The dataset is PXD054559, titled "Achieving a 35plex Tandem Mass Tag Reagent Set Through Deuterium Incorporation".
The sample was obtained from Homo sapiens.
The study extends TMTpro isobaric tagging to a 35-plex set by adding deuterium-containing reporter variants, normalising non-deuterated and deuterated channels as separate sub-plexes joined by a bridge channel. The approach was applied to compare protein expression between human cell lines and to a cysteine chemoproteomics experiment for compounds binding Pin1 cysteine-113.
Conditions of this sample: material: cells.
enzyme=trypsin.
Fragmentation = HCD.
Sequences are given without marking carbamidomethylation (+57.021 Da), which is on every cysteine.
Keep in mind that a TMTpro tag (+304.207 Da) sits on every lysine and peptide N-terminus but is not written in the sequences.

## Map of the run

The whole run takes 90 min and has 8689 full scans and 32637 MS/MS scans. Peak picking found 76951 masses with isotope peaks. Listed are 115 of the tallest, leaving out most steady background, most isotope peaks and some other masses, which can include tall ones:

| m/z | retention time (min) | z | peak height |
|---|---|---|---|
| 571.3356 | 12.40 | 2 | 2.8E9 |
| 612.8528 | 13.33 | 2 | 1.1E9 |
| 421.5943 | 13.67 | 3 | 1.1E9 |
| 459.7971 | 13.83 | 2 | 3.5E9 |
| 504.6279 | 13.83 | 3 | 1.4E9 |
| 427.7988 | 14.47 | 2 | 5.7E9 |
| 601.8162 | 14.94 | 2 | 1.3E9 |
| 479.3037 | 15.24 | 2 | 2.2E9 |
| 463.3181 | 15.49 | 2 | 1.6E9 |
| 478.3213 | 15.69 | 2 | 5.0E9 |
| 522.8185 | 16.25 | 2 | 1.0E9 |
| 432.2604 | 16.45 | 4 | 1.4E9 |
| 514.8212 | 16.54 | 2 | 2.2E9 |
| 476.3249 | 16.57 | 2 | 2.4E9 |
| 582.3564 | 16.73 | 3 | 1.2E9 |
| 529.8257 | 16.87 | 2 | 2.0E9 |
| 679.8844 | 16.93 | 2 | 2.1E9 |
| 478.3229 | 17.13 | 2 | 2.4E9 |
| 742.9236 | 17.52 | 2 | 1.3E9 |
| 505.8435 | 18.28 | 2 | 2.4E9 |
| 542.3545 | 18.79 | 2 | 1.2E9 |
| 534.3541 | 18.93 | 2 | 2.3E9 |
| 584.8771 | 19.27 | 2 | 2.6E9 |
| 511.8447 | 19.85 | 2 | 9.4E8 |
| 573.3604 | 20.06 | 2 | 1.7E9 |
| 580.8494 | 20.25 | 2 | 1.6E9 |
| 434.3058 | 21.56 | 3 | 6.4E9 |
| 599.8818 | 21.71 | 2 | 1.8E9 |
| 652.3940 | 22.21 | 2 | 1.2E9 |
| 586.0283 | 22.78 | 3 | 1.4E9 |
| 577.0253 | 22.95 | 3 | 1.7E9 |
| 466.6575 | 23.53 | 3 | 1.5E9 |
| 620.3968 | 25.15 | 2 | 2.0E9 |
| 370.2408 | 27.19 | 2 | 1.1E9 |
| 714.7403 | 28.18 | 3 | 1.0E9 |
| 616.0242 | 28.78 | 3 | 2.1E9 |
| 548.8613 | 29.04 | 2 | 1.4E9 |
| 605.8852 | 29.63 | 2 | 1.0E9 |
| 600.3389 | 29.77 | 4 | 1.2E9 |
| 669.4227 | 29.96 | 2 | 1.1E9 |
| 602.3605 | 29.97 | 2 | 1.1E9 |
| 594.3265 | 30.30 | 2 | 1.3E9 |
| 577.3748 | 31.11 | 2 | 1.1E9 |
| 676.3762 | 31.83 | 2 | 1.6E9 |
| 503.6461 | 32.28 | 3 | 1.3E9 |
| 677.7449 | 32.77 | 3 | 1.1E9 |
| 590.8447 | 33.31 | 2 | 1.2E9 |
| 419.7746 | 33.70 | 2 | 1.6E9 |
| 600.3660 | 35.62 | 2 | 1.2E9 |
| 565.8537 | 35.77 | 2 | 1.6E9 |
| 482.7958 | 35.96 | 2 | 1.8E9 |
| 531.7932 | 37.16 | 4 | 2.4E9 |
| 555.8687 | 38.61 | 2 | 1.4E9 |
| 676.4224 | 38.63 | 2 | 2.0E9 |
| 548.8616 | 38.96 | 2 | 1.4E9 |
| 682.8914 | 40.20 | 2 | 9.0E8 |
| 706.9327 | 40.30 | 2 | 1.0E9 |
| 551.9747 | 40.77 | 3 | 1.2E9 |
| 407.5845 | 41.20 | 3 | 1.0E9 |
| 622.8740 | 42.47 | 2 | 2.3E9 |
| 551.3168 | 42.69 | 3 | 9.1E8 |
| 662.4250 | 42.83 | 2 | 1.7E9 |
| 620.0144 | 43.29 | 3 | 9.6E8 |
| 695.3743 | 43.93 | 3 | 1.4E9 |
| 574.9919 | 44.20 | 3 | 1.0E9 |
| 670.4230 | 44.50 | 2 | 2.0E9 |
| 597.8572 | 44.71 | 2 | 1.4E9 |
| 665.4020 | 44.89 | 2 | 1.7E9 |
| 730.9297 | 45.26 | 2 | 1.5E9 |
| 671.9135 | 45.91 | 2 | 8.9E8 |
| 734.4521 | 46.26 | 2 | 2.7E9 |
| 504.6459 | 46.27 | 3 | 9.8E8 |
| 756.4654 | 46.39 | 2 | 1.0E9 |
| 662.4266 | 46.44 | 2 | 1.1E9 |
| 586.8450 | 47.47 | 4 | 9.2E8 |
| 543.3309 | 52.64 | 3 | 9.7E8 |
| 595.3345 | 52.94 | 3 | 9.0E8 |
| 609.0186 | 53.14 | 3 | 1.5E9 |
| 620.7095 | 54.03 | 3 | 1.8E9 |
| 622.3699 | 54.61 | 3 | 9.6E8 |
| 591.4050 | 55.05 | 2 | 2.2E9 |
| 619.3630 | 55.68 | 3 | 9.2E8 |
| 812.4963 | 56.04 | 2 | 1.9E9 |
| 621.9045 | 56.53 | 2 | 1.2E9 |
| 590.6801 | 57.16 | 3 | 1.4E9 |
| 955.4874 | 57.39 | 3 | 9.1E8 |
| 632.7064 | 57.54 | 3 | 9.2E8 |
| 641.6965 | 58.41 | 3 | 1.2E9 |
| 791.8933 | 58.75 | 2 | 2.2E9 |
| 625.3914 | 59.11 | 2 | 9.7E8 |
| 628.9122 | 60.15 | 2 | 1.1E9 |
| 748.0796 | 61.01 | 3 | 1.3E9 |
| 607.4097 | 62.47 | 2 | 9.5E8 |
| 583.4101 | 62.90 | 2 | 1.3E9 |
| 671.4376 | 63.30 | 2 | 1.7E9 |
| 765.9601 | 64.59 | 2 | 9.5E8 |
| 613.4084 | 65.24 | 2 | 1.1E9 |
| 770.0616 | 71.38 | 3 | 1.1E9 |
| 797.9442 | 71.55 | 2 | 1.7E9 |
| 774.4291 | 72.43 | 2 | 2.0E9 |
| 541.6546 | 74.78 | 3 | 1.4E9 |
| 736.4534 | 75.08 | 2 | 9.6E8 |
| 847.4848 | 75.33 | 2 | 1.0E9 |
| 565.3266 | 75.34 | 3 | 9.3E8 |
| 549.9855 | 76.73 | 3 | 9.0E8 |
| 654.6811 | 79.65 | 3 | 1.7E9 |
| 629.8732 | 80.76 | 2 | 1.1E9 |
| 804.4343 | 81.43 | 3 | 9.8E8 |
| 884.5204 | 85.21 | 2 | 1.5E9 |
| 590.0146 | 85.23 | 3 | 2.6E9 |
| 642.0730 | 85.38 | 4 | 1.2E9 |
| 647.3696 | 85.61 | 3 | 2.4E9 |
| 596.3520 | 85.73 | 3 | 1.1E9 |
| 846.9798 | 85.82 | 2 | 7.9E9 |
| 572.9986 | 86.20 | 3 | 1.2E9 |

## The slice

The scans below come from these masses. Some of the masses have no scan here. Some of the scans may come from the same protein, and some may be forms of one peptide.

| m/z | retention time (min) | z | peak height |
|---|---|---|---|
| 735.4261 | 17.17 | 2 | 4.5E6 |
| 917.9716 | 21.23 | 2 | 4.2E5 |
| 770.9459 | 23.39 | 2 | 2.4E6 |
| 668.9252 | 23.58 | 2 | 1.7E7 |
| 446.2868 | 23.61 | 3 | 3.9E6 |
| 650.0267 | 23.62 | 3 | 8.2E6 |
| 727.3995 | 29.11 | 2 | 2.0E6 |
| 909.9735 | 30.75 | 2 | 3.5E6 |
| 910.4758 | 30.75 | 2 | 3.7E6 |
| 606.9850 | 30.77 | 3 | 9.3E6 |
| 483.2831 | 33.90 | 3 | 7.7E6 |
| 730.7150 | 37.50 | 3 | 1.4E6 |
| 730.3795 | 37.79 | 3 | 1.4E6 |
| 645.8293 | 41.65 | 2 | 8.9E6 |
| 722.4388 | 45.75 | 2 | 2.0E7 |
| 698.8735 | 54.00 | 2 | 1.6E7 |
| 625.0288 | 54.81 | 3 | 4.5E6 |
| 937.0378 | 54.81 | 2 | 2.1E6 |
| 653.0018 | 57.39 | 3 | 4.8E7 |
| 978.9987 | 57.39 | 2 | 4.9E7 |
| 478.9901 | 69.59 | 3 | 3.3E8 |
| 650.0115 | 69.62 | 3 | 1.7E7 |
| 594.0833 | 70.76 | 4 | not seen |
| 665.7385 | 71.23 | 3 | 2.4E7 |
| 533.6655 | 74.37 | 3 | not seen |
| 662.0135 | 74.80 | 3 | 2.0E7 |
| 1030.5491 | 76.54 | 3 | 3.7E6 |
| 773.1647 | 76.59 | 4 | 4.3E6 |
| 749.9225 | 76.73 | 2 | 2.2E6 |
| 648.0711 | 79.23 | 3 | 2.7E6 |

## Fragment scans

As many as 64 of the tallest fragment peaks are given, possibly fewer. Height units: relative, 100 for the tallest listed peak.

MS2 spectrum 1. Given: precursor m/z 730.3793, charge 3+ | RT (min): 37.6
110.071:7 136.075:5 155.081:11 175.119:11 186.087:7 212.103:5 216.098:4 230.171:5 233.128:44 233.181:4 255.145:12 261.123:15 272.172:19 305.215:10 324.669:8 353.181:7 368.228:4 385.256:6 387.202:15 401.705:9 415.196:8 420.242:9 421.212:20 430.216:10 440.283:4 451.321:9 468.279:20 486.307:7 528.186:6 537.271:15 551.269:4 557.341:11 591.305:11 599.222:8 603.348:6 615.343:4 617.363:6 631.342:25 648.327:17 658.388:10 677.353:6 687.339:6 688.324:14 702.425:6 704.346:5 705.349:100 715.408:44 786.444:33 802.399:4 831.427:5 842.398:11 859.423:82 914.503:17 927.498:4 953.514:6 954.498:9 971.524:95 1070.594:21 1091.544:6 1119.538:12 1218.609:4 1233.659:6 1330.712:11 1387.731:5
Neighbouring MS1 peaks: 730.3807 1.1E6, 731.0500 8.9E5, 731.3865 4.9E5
Possible peptides:
- N(deam)GNGGPGPYVGQAGTATLPR	80%
- NGN(deam)GGPGPYVGQAGTATLPR	15%
Positional isomers that this scan does not fully resolve.
Protein: Catenin delta-1 (CTNND1, O60716)
Peak annotations for the leading candidate: 175.119 y1, 272.172 y2, 385.256 y3, 486.307 y4, 557.341 y5, 658.388 y6, 715.408 y7, 786.444 y8, 914.503 y9, 971.524 y10, 1070.594 y11, 1233.659 y12, 1330.712 y13, 1387.731 y14, 420.242 b1, 591.305 b3, 648.327 b4, 705.349 b5, 802.399 b6, 859.423 b7, 1119.538 b9, 1218.609 b10, 255.145 y2-NH3, 368.228 y3-NH3, 953.514 y10-H2O, 954.498 y10-NH3, 687.339 b5-H2O, 688.324 b5-NH3, 842.398 b7-NH3, 677.353 a5, 831.427 a7, 1091.544 a9, 155.081 internal GP, 186.087 internal GQ, 212.103 internal GGP, 233.128 internal PY-CO, 261.123 internal PY, 415.196 internal PGPY, 136.075 Imm-Y, 305.215 intact tag

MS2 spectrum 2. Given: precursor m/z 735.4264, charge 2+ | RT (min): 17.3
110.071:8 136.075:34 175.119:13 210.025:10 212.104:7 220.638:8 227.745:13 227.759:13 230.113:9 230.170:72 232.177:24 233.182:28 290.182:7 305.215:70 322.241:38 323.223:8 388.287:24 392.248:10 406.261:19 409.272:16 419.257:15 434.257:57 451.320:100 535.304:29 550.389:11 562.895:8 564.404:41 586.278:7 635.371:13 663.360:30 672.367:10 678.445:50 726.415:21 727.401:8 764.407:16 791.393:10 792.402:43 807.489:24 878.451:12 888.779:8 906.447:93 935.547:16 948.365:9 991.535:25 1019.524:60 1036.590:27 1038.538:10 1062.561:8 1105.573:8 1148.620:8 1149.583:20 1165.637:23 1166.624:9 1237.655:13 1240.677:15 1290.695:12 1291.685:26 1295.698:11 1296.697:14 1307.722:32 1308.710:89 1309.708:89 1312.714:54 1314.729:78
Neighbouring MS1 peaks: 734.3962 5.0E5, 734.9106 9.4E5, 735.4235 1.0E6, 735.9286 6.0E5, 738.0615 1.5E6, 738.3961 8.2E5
Possible peptides:
- ETQENIK	99%
Protein: Thimet oligopeptidase (THOP1, P52888)
Peak annotations: 451.320 y1, 564.404 y2, 678.445 y3, 807.489 y4, 935.547 y5, 1036.590 y6, 434.257 b1, 535.304 b2, 663.360 b3, 792.402 b4, 906.447 b5, 1019.524 b6, 406.261 a1, 635.371 a3, 764.407 a4, 878.451 a5, 991.535 a6, 726.415 prec-H2O++, 305.215 intact tag

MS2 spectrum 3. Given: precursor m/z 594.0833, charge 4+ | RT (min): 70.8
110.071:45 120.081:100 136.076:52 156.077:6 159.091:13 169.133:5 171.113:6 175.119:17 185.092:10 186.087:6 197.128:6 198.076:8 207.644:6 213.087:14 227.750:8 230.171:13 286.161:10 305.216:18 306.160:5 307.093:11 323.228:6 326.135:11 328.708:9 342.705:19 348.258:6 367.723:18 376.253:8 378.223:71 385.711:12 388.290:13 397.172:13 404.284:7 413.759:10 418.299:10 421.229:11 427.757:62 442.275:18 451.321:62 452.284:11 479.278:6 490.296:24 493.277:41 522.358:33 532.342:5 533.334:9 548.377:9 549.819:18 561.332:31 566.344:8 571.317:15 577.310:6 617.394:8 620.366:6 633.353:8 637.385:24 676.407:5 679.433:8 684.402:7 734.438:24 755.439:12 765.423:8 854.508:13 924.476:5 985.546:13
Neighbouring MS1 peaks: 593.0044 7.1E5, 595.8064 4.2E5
Possible peptides:
- HEIAVMLLEGGANPDAK	99%
Protein: 26S proteasome non-ATPase regulatory subunit 10 (PSMD10, O75832)
Peak annotations: 451.321 y1, 522.358 y2, 637.385 y3, 734.438 y4, 367.723 y4++, 442.275 b1, 571.317 b2, 286.161 b2++, 684.402 b3, 342.705 b3++, 755.439 b4, 378.223 b4++, 854.508 b5, 427.757 b5++, 985.546 b6, 493.277 b6++, 549.819 b7++, 171.113 internal AV, 185.092 internal PD-CO, 186.087 internal AN, 213.087 internal PD, 110.071 Imm-H, 305.216 intact tag

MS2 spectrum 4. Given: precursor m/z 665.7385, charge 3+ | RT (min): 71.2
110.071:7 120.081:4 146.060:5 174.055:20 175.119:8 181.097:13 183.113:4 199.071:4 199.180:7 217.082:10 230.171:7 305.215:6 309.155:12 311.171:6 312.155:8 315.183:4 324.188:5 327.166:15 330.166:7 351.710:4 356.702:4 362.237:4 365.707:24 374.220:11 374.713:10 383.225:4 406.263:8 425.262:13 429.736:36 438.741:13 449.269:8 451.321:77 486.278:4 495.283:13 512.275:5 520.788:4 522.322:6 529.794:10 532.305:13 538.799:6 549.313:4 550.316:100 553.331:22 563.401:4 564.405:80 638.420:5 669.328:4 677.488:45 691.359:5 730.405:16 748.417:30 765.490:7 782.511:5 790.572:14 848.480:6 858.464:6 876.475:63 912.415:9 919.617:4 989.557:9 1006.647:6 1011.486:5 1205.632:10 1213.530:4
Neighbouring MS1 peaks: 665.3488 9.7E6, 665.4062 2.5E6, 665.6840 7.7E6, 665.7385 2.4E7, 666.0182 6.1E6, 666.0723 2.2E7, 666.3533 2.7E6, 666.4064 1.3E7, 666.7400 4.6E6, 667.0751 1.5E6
Possible peptides:
- GSTPTQISEIIIK	99%
Protein: E3 ubiquitin-protein ligase MYCBP2 (MYCBP2, O75592)
Peak annotations: 451.321 y1, 564.405 y2, 677.488 y3, 790.572 y4, 919.617 y5, 1006.647 y6, 362.237 b1, 449.269 b2, 550.316 b3, 748.417 b5, 876.475 b6, 989.557 b7, 1205.632 b9, 532.305 b3-H2O, 730.405 b5-H2O, 858.464 b6-H2O, 522.322 a3, 848.480 a6, 199.071 internal SE-H2O, 217.082 internal SE, 309.155 internal PTQ-H2O, 312.155 internal ISE-H2O, 327.166 internal PTQ, 330.166 internal ISE, 305.215 intact tag

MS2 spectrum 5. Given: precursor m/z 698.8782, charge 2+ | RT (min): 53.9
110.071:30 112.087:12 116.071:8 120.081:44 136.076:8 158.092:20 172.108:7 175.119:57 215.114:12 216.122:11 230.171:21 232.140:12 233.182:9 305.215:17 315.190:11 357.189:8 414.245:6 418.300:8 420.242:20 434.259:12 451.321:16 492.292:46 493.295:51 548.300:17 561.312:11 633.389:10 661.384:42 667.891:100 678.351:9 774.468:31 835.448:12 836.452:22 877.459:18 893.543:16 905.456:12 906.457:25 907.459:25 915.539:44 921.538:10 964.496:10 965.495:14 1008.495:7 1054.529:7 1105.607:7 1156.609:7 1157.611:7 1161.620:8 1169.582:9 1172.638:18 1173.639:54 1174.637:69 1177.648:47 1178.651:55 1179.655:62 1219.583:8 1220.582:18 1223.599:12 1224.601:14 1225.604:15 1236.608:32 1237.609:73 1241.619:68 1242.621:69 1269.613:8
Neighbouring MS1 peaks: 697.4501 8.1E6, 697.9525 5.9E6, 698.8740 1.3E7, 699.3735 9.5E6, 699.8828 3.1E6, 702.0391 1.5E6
Possible peptides:
- EEGGLDFLGR	90%
Protein: RNA-binding protein 6 (RBM6, P78332)
Peak annotations: 175.119 y1, 232.140 y2, 492.292 y4, 434.259 b1, 905.456 b6, 158.092 y1-NH3, 215.114 y2-NH3, 877.459 a6, 112.087 Imm-R-NH3, 120.081 Imm-F, 305.215 intact tag

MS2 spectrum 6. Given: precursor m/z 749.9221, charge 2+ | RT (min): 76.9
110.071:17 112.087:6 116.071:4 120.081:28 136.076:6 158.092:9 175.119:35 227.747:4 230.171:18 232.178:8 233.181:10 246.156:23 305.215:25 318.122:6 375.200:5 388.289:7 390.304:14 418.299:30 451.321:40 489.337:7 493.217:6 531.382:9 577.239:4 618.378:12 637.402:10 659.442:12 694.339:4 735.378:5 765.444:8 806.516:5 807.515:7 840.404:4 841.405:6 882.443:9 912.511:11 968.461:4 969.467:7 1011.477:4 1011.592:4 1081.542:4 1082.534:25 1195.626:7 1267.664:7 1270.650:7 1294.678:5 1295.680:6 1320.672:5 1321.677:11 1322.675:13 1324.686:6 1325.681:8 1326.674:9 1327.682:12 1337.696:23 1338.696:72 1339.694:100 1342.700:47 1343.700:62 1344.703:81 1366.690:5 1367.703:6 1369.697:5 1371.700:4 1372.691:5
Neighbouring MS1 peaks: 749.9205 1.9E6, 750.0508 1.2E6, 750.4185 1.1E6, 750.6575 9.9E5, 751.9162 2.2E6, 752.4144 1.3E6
Possible peptides:
- LLQFVTGTCR	99%
Protein: E3 ubiquitin-protein ligase Itchy homolog (ITCH, Q96J02) (or a close relative)
Peak annotations: 175.119 y1, 493.217 y4, 840.404 y7, 968.461 y8, 1081.542 y9, 418.299 b1, 531.382 b2, 659.442 b3, 806.516 b4, 158.092 y1-NH3, 318.122 y2-NH3, 577.239 y5-NH3, 390.304 a1, 112.087 Imm-R-NH3, 120.081 Imm-F, 305.215 intact tag

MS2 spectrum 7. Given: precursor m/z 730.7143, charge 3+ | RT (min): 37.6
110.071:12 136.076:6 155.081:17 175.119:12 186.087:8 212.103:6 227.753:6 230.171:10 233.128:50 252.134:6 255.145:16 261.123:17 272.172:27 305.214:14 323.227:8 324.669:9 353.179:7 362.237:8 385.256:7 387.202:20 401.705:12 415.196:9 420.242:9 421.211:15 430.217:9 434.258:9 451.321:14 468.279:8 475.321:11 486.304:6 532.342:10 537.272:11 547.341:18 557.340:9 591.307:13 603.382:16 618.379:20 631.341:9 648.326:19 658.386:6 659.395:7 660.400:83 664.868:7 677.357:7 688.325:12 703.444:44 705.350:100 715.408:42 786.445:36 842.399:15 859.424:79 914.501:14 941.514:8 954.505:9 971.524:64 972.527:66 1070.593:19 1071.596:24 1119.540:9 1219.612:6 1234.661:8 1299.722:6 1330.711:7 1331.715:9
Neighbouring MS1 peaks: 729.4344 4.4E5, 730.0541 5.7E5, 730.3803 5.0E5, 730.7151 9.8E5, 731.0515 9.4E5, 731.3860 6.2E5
Possible peptides:
- N(deam)GNGGPGPYVGQAGTATLPR picked at isotope +1	75%
- NGN(deam)GGPGPYVGQAGTATLPR picked at isotope +1	15%
Protein: Catenin delta-1 (CTNND1, O60716)
Peak annotations for the leading candidate: 175.119 y1, 272.172 y2, 385.256 y3, 486.304 y4, 557.340 y5, 658.386 y6, 715.408 y7, 786.445 y8, 914.501 y9, 971.524 y10, 1070.593 y11, 1330.711 y13, 420.242 b1, 591.307 b3, 648.326 b4, 705.350 b5, 859.424 b7, 1119.540 b9, 255.145 y2-NH3, 954.505 y10-NH3, 688.325 b5-NH3, 842.399 b7-NH3, 677.357 a5, 155.081 internal GP, 186.087 internal GQ, 212.103 internal GGP, 233.128 internal PY-CO, 252.134 internal PGP, 261.123 internal PY, 415.196 internal PGPY, 136.076 Imm-Y, 305.214 intact tag, 659.395 y6 13C, 972.527 y10 13C, 1071.596 y11 13C, 1331.715 y13 13C

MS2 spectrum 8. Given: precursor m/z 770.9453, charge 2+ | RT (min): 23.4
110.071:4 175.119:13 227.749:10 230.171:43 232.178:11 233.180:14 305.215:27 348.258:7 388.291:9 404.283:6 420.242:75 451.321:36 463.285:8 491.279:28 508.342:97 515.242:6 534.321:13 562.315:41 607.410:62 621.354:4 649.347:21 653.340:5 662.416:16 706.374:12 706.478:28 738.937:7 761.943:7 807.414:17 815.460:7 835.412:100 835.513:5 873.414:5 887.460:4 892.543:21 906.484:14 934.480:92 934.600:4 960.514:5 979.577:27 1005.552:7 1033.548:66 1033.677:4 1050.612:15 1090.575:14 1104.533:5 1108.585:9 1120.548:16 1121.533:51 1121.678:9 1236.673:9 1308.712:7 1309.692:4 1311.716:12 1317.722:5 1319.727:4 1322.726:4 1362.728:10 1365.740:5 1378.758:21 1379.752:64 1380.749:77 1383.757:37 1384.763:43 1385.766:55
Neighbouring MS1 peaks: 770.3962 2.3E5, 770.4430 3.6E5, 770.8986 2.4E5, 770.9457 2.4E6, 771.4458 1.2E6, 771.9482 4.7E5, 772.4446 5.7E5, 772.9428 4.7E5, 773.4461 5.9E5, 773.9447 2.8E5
Possible peptides:
- DAASGEVVGK	99%
Protein: Thimet oligopeptidase (THOP1, P52888)
Peak annotations: 451.321 y1, 508.342 y2, 607.410 y3, 706.478 y4, 892.543 y6, 979.577 y7, 1050.612 y8, 420.242 b1, 491.279 b2, 562.315 b3, 649.347 b4, 706.374 b5, 835.412 b6, 934.480 b7, 1033.548 b8, 1090.575 b9, 463.285 a2, 534.321 a3, 621.354 a4, 807.414 a6, 906.484 a7, 1005.552 a8, 761.943 prec-H2O++, 305.215 intact tag

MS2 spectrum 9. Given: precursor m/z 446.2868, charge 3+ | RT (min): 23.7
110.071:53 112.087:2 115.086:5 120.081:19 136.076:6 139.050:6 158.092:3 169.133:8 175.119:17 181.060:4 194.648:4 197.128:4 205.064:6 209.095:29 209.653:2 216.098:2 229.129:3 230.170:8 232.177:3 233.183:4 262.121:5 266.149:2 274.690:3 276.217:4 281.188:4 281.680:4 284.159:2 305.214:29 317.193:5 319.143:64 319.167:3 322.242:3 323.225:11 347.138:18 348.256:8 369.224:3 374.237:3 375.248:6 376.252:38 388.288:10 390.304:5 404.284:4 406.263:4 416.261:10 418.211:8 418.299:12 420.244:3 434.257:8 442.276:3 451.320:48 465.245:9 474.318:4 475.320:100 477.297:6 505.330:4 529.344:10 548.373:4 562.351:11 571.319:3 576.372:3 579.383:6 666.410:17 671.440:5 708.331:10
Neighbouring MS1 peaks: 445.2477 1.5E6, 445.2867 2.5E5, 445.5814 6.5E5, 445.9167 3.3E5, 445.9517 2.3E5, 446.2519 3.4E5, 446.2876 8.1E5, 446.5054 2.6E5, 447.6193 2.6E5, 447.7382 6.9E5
Possible peptides:
- AVPVSQK	95%
Protein: E3 ubiquitin-protein ligase MYCBP2 (MYCBP2, O75592)
Peak annotations: 451.320 y1, 579.383 y2, 666.410 y3, 376.252 b1, 475.320 b2, 671.440 b4, 562.351 y2-NH3, 281.680 y2-NH3++, 374.237 y4-H2O++, 348.256 a1, 266.149 internal PVS-H2O, 284.159 internal PVS, 305.214 intact tag

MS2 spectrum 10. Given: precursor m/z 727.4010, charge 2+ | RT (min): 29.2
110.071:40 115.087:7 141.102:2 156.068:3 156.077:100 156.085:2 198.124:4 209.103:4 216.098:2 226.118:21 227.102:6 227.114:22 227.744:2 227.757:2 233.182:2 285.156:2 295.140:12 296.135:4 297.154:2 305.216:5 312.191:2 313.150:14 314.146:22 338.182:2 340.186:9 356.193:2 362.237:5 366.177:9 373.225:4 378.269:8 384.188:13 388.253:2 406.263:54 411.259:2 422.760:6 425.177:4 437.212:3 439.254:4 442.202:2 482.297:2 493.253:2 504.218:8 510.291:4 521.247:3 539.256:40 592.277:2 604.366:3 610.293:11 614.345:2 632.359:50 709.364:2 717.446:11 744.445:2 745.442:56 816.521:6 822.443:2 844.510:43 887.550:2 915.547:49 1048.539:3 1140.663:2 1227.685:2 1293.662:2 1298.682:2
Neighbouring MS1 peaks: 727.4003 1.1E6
Possible peptides:
- TPEIVAPQSAH	99%
Protein: Sphingosine-1-phosphate lyase 1 (SGPL1, O95470)
Peak annotations: 156.077 y1, 227.114 y2, 314.146 y3, 442.202 y4, 539.256 y5, 610.293 y6, 709.364 y7, 822.443 y8, 1048.539 y10, 406.263 b1, 632.359 b3, 745.442 b4, 844.510 b5, 915.547 b6, 1140.663 b8, 1227.685 b9, 209.103 y2-H2O, 296.135 y3-H2O, 425.177 y4-NH3, 521.247 y5-H2O, 592.277 y6-H2O, 614.345 b3-H2O, 378.269 a1, 604.366 a3, 717.446 a4, 887.550 a6, 198.124 internal PQ-CO, 216.098 internal QS, 226.118 internal PQ, 227.102 internal PE, 295.140 internal PQS-H2O, 297.154 internal APQ, 313.150 internal PQS, 340.186 internal PEI, 384.188 internal APQS, 439.254 internal PEIV, 510.291 internal PEIVA, 110.071 Imm-H, 305.216 intact tag

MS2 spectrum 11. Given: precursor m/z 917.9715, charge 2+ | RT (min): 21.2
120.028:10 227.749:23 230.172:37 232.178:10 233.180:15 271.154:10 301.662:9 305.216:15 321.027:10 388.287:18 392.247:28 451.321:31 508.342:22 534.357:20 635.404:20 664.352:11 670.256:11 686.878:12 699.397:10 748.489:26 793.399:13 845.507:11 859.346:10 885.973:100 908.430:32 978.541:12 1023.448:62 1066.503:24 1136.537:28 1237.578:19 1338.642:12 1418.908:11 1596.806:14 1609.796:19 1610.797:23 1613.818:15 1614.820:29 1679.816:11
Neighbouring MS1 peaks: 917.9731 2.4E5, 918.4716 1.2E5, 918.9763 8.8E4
Possible peptides:
- SGTNEDDLTM(ox)K	99%
Protein: DNA-directed RNA polymerase III subunit RPC1 (POLR3A, O14802)
Peak annotations: 451.321 y1, 699.397 y3, 392.247 b1, 664.352 b4, 793.399 b5, 908.430 b6, 1023.448 b7, 1136.537 b8, 1237.578 b9, 534.357 y2-CH4SO, 635.404 y3-CH4SO, 748.489 y4-CH4SO, 978.541 y6-CH4SO, 885.973 prec-CH4SO++, 305.216 intact tag

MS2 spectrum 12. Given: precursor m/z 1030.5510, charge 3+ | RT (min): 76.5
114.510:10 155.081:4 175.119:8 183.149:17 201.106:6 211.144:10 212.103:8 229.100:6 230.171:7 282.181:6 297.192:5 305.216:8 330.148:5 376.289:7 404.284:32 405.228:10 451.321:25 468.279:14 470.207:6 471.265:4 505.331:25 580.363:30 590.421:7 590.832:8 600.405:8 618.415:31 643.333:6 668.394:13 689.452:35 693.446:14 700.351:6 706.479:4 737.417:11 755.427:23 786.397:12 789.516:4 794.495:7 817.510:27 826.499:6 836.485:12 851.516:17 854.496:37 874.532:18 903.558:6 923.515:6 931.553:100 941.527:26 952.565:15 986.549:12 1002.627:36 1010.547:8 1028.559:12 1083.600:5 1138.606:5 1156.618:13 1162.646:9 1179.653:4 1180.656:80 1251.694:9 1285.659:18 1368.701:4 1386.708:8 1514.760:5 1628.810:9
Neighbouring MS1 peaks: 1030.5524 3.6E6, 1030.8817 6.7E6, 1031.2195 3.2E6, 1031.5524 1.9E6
Possible peptides:
- YLSSVSSQETQGGPLAPMTGTIEK	99%
Protein: Methylcrotonoyl-CoA carboxylase subunit alpha, mitochondrial (MCCC1, Q96RQ3)
Peak annotations: 451.321 y1, 580.363 y2, 693.446 y3, 794.495 y4, 851.516 y5, 952.565 y6, 1083.600 y7, 1180.656 y8, 590.832 y8++, 1251.694 y9, 468.279 b1, 668.394 b3, 755.427 b4, 854.496 b5, 941.527 b6, 1028.559 b7, 1156.618 b8, 1285.659 b9, 1386.708 b10, 1514.760 b11, 1628.810 b13, 1162.646 y8-H2O, 737.417 b4-H2O, 836.485 b5-H2O, 923.515 b6-H2O, 1010.547 b7-H2O, 1138.606 b8-H2O, 1368.701 b10-H2O, 826.499 a5, 155.081 internal GP, 183.149 internal PL-CO, 201.106 internal PM-CO, 211.144 internal PL, 212.103 internal GGP, 229.100 internal PM, 282.181 internal PLA, 330.148 internal PMT, 305.216 intact tag

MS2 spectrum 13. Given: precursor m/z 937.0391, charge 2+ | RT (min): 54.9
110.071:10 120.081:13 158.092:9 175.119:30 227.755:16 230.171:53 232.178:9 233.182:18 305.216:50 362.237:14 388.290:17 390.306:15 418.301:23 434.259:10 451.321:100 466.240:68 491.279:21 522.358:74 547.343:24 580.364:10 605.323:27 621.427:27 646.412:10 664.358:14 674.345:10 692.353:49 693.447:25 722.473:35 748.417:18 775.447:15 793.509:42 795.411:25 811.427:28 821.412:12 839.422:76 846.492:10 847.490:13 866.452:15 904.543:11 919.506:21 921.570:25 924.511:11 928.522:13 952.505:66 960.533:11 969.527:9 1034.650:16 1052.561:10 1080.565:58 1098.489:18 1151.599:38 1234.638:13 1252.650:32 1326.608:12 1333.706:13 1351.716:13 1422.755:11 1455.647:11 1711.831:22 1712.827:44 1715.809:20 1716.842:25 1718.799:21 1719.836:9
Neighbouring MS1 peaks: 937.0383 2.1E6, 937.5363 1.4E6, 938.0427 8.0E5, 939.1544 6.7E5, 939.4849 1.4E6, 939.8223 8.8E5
Possible peptides:
- GENSFLQATVAK	99%
Protein: Ras GTPase-activating protein nGAP (RASAL2, Q9UJF2)
Peak annotations: 451.321 y1, 522.358 y2, 621.427 y3, 722.473 y4, 793.509 y5, 921.570 y6, 1034.650 y7, 362.237 b1, 491.279 b2, 605.323 b3, 692.353 b4, 839.422 b5, 952.505 b6, 1080.565 b7, 1151.599 b8, 1252.650 b9, 1351.716 b10, 1422.755 b11, 904.543 y6-NH3, 674.345 b4-H2O, 821.412 b5-H2O, 1234.638 b9-H2O, 1333.706 b10-H2O, 664.358 a4, 811.427 a5, 924.511 a6, 928.522 prec-NH3++, 120.081 Imm-F, 305.216 intact tag

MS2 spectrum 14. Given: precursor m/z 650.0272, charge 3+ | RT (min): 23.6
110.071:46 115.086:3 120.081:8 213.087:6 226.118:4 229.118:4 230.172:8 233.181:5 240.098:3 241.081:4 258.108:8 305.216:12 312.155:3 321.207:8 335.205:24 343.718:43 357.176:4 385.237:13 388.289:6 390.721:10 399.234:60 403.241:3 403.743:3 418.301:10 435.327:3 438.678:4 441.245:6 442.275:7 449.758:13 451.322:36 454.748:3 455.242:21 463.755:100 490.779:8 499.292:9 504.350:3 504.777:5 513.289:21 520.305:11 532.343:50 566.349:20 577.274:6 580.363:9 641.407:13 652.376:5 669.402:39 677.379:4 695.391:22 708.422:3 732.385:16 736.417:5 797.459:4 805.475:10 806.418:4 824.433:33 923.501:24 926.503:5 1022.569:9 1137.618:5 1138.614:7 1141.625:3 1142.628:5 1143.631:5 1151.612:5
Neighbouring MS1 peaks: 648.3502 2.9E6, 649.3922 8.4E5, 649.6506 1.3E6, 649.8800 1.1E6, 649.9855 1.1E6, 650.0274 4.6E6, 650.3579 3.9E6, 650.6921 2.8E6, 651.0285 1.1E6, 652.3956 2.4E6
Possible peptides:
- LNHQEVVEEDK	99%
Protein: Pre-mRNA-splicing factor SYF2 (SYF2, O95926)
Peak annotations: 451.322 y1, 566.349 y2, 695.391 y3, 824.433 y4, 923.501 y5, 1022.569 y6, 1151.612 y7, 418.301 b1, 532.343 b2, 669.402 b3, 335.205 b3++, 797.459 b4, 399.234 b4++, 926.503 b5, 463.755 b5++, 513.289 b6++, 677.379 y3-H2O, 806.418 y4-H2O, 652.376 b3-NH3, 390.721 b4-NH3++, 454.748 b5-H2O++, 455.242 b5-NH3++, 504.777 b6-NH3++, 504.350 a2, 641.407 a3, 229.118 internal EV, 240.098 internal QE-H2O, 258.108 internal QE, 357.176 internal QEV, 110.071 Imm-H, 305.216 intact tag

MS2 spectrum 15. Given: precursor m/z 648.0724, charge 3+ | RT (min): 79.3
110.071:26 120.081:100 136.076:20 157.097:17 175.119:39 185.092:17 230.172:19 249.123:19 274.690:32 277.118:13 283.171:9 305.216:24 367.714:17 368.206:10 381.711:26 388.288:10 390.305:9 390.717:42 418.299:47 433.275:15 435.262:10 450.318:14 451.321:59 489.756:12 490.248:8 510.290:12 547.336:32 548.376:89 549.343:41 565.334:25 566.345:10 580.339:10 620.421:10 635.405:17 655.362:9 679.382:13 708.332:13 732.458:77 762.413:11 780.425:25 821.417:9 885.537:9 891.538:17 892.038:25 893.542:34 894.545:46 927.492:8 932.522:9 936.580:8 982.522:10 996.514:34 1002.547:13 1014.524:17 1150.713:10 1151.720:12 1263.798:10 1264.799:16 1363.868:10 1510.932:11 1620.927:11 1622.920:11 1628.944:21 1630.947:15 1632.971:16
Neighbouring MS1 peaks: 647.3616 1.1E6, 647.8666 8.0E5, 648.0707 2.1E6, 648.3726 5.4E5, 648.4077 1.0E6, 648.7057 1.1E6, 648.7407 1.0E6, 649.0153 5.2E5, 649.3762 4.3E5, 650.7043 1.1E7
Possible peptides:
- QFVLTLSELKR	99%
Protein: DNA-directed RNA polymerase III subunit RPC5 (POLR3E, Q9NVU0)
Peak annotations: 175.119 y1, 936.580 y5, 1150.713 y7, 1263.798 y8, 433.275 b1, 580.339 b2, 893.542 b5, 120.081 Imm-F, 305.216 intact tag, 1151.720 y7 13C

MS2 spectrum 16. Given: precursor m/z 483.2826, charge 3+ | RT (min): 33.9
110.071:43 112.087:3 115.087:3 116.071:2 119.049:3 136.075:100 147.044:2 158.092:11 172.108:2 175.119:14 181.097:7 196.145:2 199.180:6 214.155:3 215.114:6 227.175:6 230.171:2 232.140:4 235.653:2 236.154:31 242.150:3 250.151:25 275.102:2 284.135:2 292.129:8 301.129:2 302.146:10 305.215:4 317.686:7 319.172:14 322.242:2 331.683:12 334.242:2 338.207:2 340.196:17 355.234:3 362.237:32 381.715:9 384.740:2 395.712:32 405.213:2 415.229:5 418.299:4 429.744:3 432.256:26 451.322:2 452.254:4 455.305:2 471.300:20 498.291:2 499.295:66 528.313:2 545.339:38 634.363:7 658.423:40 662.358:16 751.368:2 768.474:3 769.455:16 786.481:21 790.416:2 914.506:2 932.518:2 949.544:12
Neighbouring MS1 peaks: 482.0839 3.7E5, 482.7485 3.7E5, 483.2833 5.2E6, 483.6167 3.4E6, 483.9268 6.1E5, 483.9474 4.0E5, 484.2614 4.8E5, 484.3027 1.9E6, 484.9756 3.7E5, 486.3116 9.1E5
Possible peptides:
- GHYQLLLSGR	99%
Protein: E3 ubiquitin-protein ligase MYCBP2 (MYCBP2, O75592)
Peak annotations: 175.119 y1, 232.140 y2, 319.172 y3, 432.256 y4, 545.339 y5, 658.423 y6, 786.481 y7, 949.544 y8, 362.237 b1, 499.295 b2, 250.151 b2++, 662.358 b3, 331.683 b3++, 790.416 b4, 395.712 b4++, 452.254 b5++, 158.092 y1-NH3, 215.114 y2-NH3, 302.146 y3-NH3, 415.229 y4-NH3, 528.313 y5-NH3, 768.474 y7-H2O, 769.455 y7-NH3, 384.740 y7-H2O++, 932.518 y8-NH3, 334.242 a1, 471.300 a2, 634.363 a3, 199.180 internal LL-CO, 214.155 internal QL-CO, 227.175 internal LL, 242.150 internal QL, 292.129 internal YQ, 301.129 internal HY, 355.234 internal QLL, 405.213 internal YQL, 110.071 Imm-H, 112.087 Imm-R-NH3, 136.075 Imm-Y, 305.215 intact tag

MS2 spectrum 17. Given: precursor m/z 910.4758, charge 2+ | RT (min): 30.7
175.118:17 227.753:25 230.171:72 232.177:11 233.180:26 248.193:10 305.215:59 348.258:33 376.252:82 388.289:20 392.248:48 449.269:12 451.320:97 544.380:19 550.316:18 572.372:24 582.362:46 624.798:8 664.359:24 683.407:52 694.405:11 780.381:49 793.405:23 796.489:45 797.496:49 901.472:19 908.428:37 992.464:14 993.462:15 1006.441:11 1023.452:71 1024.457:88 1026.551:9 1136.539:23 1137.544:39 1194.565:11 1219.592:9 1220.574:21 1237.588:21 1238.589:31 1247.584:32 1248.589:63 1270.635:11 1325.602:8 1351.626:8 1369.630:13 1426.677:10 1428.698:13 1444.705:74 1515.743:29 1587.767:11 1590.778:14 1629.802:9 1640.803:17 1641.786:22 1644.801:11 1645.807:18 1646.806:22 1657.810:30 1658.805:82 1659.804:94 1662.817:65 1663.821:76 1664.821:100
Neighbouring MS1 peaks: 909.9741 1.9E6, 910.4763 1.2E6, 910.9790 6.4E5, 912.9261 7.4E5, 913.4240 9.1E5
Possible peptides:
- SGTNEDDLTMK picked at isotope +1	99%
Protein: DNA-directed RNA polymerase III subunit RPC1 (POLR3A, O14802)
Peak annotations: 451.320 y1, 582.362 y2, 683.407 y3, 796.489 y4, 1026.551 y6, 392.248 b1, 449.269 b2, 550.316 b3, 664.359 b4, 793.405 b5, 908.428 b6, 1023.452 b7, 1136.539 b8, 1237.588 b9, 305.215 intact tag, 797.496 y4 13C, 1024.457 b7 13C, 1137.544 b8 13C, 1238.589 b9 13C

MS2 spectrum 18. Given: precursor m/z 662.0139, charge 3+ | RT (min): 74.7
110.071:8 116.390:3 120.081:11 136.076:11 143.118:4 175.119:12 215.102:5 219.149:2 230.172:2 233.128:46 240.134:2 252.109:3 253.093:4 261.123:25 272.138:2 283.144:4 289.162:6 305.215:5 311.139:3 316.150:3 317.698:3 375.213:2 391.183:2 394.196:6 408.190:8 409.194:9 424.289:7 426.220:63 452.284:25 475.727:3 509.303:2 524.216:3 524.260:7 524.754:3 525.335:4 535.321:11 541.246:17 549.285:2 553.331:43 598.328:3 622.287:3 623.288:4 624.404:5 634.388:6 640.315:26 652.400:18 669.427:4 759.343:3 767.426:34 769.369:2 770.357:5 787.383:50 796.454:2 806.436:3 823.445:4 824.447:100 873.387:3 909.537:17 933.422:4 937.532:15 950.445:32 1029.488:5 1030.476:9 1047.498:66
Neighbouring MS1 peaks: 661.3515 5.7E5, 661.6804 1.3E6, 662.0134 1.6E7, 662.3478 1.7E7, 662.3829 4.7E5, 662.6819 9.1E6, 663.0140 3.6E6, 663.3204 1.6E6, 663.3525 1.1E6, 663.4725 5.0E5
Possible peptides:
- FTVDGIPYFVDHNR	99%
Protein: E3 ubiquitin-protein ligase Itchy homolog (ITCH, Q96J02)
Peak annotations: 175.119 y1, 289.162 y2, 426.220 y3, 541.246 y4, 640.315 y5, 787.383 y6, 394.196 y6++, 950.445 y7, 475.727 y7++, 1047.498 y8, 452.284 b1, 553.331 b2, 652.400 b3, 767.426 b4, 824.447 b5, 937.532 b6, 272.138 y2-NH3, 409.194 y3-NH3, 524.216 y4-NH3, 623.288 y5-NH3, 769.369 y6-H2O, 770.357 y6-NH3, 933.422 y7-NH3, 1029.488 y8-H2O, 1030.476 y8-NH3, 535.321 b2-H2O, 634.388 b3-H2O, 806.436 b5-H2O, 424.289 a1, 525.335 a2, 624.404 a3, 796.454 a5, 909.537 a6, 215.102 internal VD, 233.128 internal PY-CO, 252.109 internal HN, 253.093 internal DH, 261.123 internal PY, 283.144 internal YF-CO, 311.139 internal YF, 316.150 internal TVD, 408.190 internal PYF, 622.287 internal PYFVD, 759.343 internal PYFVDH, 110.071 Imm-H, 120.081 Imm-F, 136.076 Imm-Y, 305.215 intact tag

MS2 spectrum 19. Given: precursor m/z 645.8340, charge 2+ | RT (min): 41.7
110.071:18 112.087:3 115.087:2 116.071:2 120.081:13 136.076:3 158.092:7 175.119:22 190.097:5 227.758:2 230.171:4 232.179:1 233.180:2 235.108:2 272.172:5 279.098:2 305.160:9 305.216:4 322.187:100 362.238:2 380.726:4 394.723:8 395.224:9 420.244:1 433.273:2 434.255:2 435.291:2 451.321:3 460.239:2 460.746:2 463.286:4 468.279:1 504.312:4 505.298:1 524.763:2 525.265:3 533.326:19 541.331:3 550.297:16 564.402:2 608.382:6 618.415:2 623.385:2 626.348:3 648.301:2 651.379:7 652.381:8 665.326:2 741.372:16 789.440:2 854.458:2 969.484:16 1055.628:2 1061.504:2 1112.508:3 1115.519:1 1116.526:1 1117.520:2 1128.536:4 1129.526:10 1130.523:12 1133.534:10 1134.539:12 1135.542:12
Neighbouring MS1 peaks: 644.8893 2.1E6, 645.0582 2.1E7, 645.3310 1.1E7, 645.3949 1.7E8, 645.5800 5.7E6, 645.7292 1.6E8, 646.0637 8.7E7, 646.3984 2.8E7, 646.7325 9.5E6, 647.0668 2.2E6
Possible peptides:
- GTYDLDFR	99%
Protein: RNA-binding protein 6 (RBM6, P78332)
Peak annotations: 175.119 y1, 322.187 y2, 550.297 y4, 665.326 y5, 362.238 b1, 463.286 b2, 626.348 b3, 741.372 b4, 854.458 b5, 969.484 b6, 158.092 y1-NH3, 305.160 y2-NH3, 648.301 y5-NH3, 435.291 a2, 279.098 internal YD, 112.087 Imm-R-NH3, 120.081 Imm-F, 136.076 Imm-Y, 305.216 intact tag

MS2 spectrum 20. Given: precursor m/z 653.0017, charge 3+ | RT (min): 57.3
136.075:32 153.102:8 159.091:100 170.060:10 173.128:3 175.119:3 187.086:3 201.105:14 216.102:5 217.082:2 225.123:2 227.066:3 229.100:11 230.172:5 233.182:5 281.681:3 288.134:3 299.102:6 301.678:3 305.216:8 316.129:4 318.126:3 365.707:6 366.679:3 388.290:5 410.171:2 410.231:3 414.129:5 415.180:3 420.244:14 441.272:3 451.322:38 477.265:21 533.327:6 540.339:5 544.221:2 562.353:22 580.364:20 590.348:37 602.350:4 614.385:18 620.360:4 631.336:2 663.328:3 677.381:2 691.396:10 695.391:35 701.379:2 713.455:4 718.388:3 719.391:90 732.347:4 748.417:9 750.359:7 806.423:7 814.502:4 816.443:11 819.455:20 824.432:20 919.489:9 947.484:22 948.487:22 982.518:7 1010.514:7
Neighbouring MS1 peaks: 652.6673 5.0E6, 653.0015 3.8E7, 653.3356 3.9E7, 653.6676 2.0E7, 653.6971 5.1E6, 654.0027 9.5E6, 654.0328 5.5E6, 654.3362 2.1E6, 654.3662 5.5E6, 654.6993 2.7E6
Possible peptides:
- DGIEPMWEDEK	99%
Protein: Eukaryotic translation initiation factor 4E (EIF4E, P06730)
Peak annotations: 451.322 y1, 580.364 y2, 695.391 y3, 824.432 y4, 1010.514 y5, 420.244 b1, 477.265 b2, 590.348 b3, 719.391 b4, 816.443 b5, 947.484 b6, 281.681 y2-H2O++, 677.381 y3-H2O, 806.423 y4-H2O, 701.379 b4-H2O, 562.353 a3, 691.396 a4, 919.489 a6, 201.105 internal PM-CO, 229.100 internal PM, 288.134 internal WE-CO, 316.129 internal WE, 318.126 internal MW, 415.180 internal PMW, 544.221 internal EPMW, 159.091 Imm-W, 305.216 intact tag, 948.487 b6 13C

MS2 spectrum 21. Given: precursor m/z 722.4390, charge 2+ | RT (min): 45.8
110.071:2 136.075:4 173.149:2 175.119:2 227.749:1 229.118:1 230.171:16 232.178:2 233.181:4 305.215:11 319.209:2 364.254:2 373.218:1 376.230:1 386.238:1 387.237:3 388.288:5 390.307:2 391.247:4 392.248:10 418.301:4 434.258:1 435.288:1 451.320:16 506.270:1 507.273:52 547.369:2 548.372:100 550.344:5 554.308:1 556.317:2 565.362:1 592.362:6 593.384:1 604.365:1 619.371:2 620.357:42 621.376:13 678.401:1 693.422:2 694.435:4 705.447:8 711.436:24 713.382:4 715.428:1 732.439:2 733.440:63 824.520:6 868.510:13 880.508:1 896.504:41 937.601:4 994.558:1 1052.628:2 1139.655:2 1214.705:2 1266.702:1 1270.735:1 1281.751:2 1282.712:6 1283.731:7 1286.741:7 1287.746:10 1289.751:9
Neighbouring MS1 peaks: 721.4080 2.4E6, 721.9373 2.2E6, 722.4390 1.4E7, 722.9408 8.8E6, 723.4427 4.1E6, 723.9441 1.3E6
Possible peptides:
- SDILYPK	99%
Protein: DNA-directed RNA polymerase III subunit RPC5 (POLR3E, Q9NVU0)
Peak annotations: 451.320 y1, 548.372 y2, 711.436 y3, 824.520 y4, 937.601 y5, 1052.628 y6, 392.248 b1, 507.273 b2, 620.357 b3, 733.440 b4, 896.504 b5, 693.422 y3-H2O, 715.428 b4-H2O, 364.254 a1, 592.362 a3, 705.447 a4, 868.510 a5, 229.118 internal DI, 136.075 Imm-Y, 305.215 intact tag

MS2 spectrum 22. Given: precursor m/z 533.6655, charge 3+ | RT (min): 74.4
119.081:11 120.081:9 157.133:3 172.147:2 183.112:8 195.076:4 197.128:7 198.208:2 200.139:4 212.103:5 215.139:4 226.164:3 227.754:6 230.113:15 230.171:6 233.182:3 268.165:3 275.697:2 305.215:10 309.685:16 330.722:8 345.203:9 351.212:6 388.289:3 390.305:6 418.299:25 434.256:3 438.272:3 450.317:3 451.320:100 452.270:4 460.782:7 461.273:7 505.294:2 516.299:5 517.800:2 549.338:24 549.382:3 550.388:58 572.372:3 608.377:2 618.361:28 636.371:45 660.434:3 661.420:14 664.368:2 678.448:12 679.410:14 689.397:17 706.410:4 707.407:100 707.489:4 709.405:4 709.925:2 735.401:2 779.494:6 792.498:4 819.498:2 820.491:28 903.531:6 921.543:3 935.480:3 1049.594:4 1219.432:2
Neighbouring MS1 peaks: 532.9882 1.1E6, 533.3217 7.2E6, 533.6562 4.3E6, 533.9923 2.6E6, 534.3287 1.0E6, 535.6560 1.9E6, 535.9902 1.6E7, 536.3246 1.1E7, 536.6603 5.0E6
Possible peptides:
- LMSALTQVK	99%
Protein: Ras GTPase-activating protein nGAP (RASAL2, Q9UJF2)
Peak annotations: 451.320 y1, 226.164 y1++, 550.388 y2, 275.697 y2++, 678.448 y3, 779.494 y4, 418.299 b1, 549.338 b2, 636.371 b3, 707.407 b4, 820.491 b5, 921.543 b6, 1049.594 b7, 660.434 y3-H2O, 661.420 y3-NH3, 618.361 b3-H2O, 689.397 b4-H2O, 903.531 b6-H2O, 390.305 a1, 608.377 a3, 679.410 a4, 792.498 a5, 197.128 internal LT-H2O, 212.103 internal TQ-H2O, 215.139 internal LT, 230.113 internal TQ, 305.215 intact tag

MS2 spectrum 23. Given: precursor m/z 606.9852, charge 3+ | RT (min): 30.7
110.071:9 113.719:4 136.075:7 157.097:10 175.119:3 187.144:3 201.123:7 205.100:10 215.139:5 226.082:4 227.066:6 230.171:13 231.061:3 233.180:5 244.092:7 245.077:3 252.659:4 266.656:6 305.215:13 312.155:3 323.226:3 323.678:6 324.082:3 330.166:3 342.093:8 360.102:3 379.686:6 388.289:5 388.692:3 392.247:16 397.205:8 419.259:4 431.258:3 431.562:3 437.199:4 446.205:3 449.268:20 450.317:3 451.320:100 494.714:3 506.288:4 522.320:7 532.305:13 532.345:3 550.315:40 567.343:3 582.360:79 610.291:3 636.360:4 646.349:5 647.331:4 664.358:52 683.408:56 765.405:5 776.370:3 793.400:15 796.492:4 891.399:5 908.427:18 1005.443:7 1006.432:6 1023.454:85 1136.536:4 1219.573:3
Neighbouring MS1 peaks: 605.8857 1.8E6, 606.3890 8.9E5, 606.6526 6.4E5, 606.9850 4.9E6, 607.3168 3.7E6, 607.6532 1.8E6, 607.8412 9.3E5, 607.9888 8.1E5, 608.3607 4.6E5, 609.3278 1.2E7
Against scan 11, the neutral mass is about 15.99 Da lighter. Recurring here: that scan's b1, b4, b5, b6, b7, b8 and y1. Shifted by that mass: scan 11's y3 to 683.408.
Possible peptides:
- SGTNEDDLTMK	99%
Protein: DNA-directed RNA polymerase III subunit RPC1 (POLR3A, O14802)
Peak annotations: 451.320 y1, 582.360 y2, 683.408 y3, 796.492 y4, 392.247 b1, 449.268 b2, 550.315 b3, 664.358 b4, 793.400 b5, 908.427 b6, 1023.454 b7, 1136.536 b8, 431.258 b2-H2O, 532.305 b3-H2O, 646.349 b4-H2O, 647.331 b4-NH3, 776.370 b5-NH3, 891.399 b6-NH3, 1005.443 b7-H2O, 1006.432 b7-NH3, 1219.573 b9-H2O, 522.320 a3, 636.360 a4, 765.405 a5, 187.144 internal LT-CO, 215.139 internal LT, 226.082 internal NE-H2O, 227.066 internal ED-H2O, 231.061 internal DD, 244.092 internal NE, 245.077 internal ED, 312.155 internal DLT-H2O, 330.166 internal DLT, 342.093 internal EDD-H2O, 360.102 internal EDD, 305.215 intact tag

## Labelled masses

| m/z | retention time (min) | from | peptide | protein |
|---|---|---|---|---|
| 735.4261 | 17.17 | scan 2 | ETQENIK | THOP1 |
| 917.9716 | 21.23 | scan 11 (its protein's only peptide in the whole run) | SGTNEDDLTM(ox)K | POLR3A (rests on one peptide) |
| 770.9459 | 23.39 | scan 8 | DAASGEVVGK | THOP1 |
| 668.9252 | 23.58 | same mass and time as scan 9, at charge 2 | AVPVSQK | MYCBP2 |
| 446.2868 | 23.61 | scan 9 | AVPVSQK | MYCBP2 |
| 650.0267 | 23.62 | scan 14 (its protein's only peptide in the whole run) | LNHQEVVEEDK | SYF2 (rests on one peptide) |
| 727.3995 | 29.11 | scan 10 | TPEIVAPQSAH | SGPL1 |
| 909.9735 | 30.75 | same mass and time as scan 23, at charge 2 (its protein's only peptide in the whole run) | SGTNEDDLTMK | POLR3A (rests on one peptide) |
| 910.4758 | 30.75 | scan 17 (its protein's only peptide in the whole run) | SGTNEDDLTMK picked at isotope +1 | POLR3A (rests on one peptide) |
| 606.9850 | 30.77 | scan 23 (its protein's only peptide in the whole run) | SGTNEDDLTMK | POLR3A (rests on one peptide) |
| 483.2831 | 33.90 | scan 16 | GHYQLLLSGR | MYCBP2 |
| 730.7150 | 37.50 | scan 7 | N(deam)GNGGPGPYVGQAGTATLPR picked at isotope +1 (uncertain) | CTNND1 |
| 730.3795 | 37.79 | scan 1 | N(deam)GNGGPGPYVGQAGTATLPR (site uncertain) | CTNND1 |
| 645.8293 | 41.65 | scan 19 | GTYDLDFR | RBM6 |
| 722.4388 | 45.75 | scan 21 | SDILYPK | POLR3E |
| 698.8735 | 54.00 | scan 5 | EEGGLDFLGR | RBM6 |
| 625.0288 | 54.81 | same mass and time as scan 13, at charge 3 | GENSFLQATVAK | RASAL2 |
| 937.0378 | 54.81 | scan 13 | GENSFLQATVAK | RASAL2 |
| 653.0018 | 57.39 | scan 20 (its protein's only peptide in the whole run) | DGIEPMWEDEK | EIF4E (rests on one peptide) |
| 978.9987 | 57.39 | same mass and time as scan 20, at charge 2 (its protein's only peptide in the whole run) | DGIEPMWEDEK | EIF4E (rests on one peptide) |
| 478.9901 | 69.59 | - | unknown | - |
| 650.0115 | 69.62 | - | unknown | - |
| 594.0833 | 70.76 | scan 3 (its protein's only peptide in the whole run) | HEIAVMLLEGGANPDAK | PSMD10 (rests on one peptide) |
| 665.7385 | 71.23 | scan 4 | GSTPTQISEIIIK | MYCBP2 |
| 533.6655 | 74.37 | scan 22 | LMSALTQVK | RASAL2 |
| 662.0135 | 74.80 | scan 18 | FTVDGIPYFVDHNR | ITCH |
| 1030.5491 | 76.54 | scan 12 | YLSSVSSQETQGGPLAPMTGTIEK | MCCC1 |
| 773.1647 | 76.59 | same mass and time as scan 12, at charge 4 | YLSSVSSQETQGGPLAPMTGTIEK | MCCC1 |
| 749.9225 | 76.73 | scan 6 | LLQFVTGTCR | ITCH (or a close relative) |
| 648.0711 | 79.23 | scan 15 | QFVLTLSELKR | POLR3E |

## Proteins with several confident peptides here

- Scans 2 and 8: 2 peptides of Thimet oligopeptidase (THOP1, P52888). These scans cover residues 159-165 and 401-410 of its 689 residues.
- Scans 4, 9 and 16: 3 peptides of E3 ubiquitin-protein ligase MYCBP2 (MYCBP2, O75592). These scans cover residues 62-71, 2310-2316 and 4165-4177 of its 4678 residues.
- Scans 5 and 19: 2 peptides of RNA-binding protein 6 (RBM6, P78332). These scans cover residues 179-186 and 387-396 of its 1123 residues.
- Scans 6 and 18: 2 peptides of E3 ubiquitin-protein ligase Itchy homolog (ITCH, Q96J02). These scans cover residues 488-501 and 827-836 of its 903 residues. 1 of the peptides could also come from a close relative.
- Scans 13 and 22: 2 peptides of Ras GTPase-activating protein nGAP (RASAL2, Q9UJF2). These scans cover residues 590-601 and 1099-1107 of its 1139 residues.
- Scans 15 and 21: 2 peptides of DNA-directed RNA polymerase III subunit RPC5 (POLR3E, Q9NVU0). These scans cover residues 329-335 and 573-583 of its 708 residues.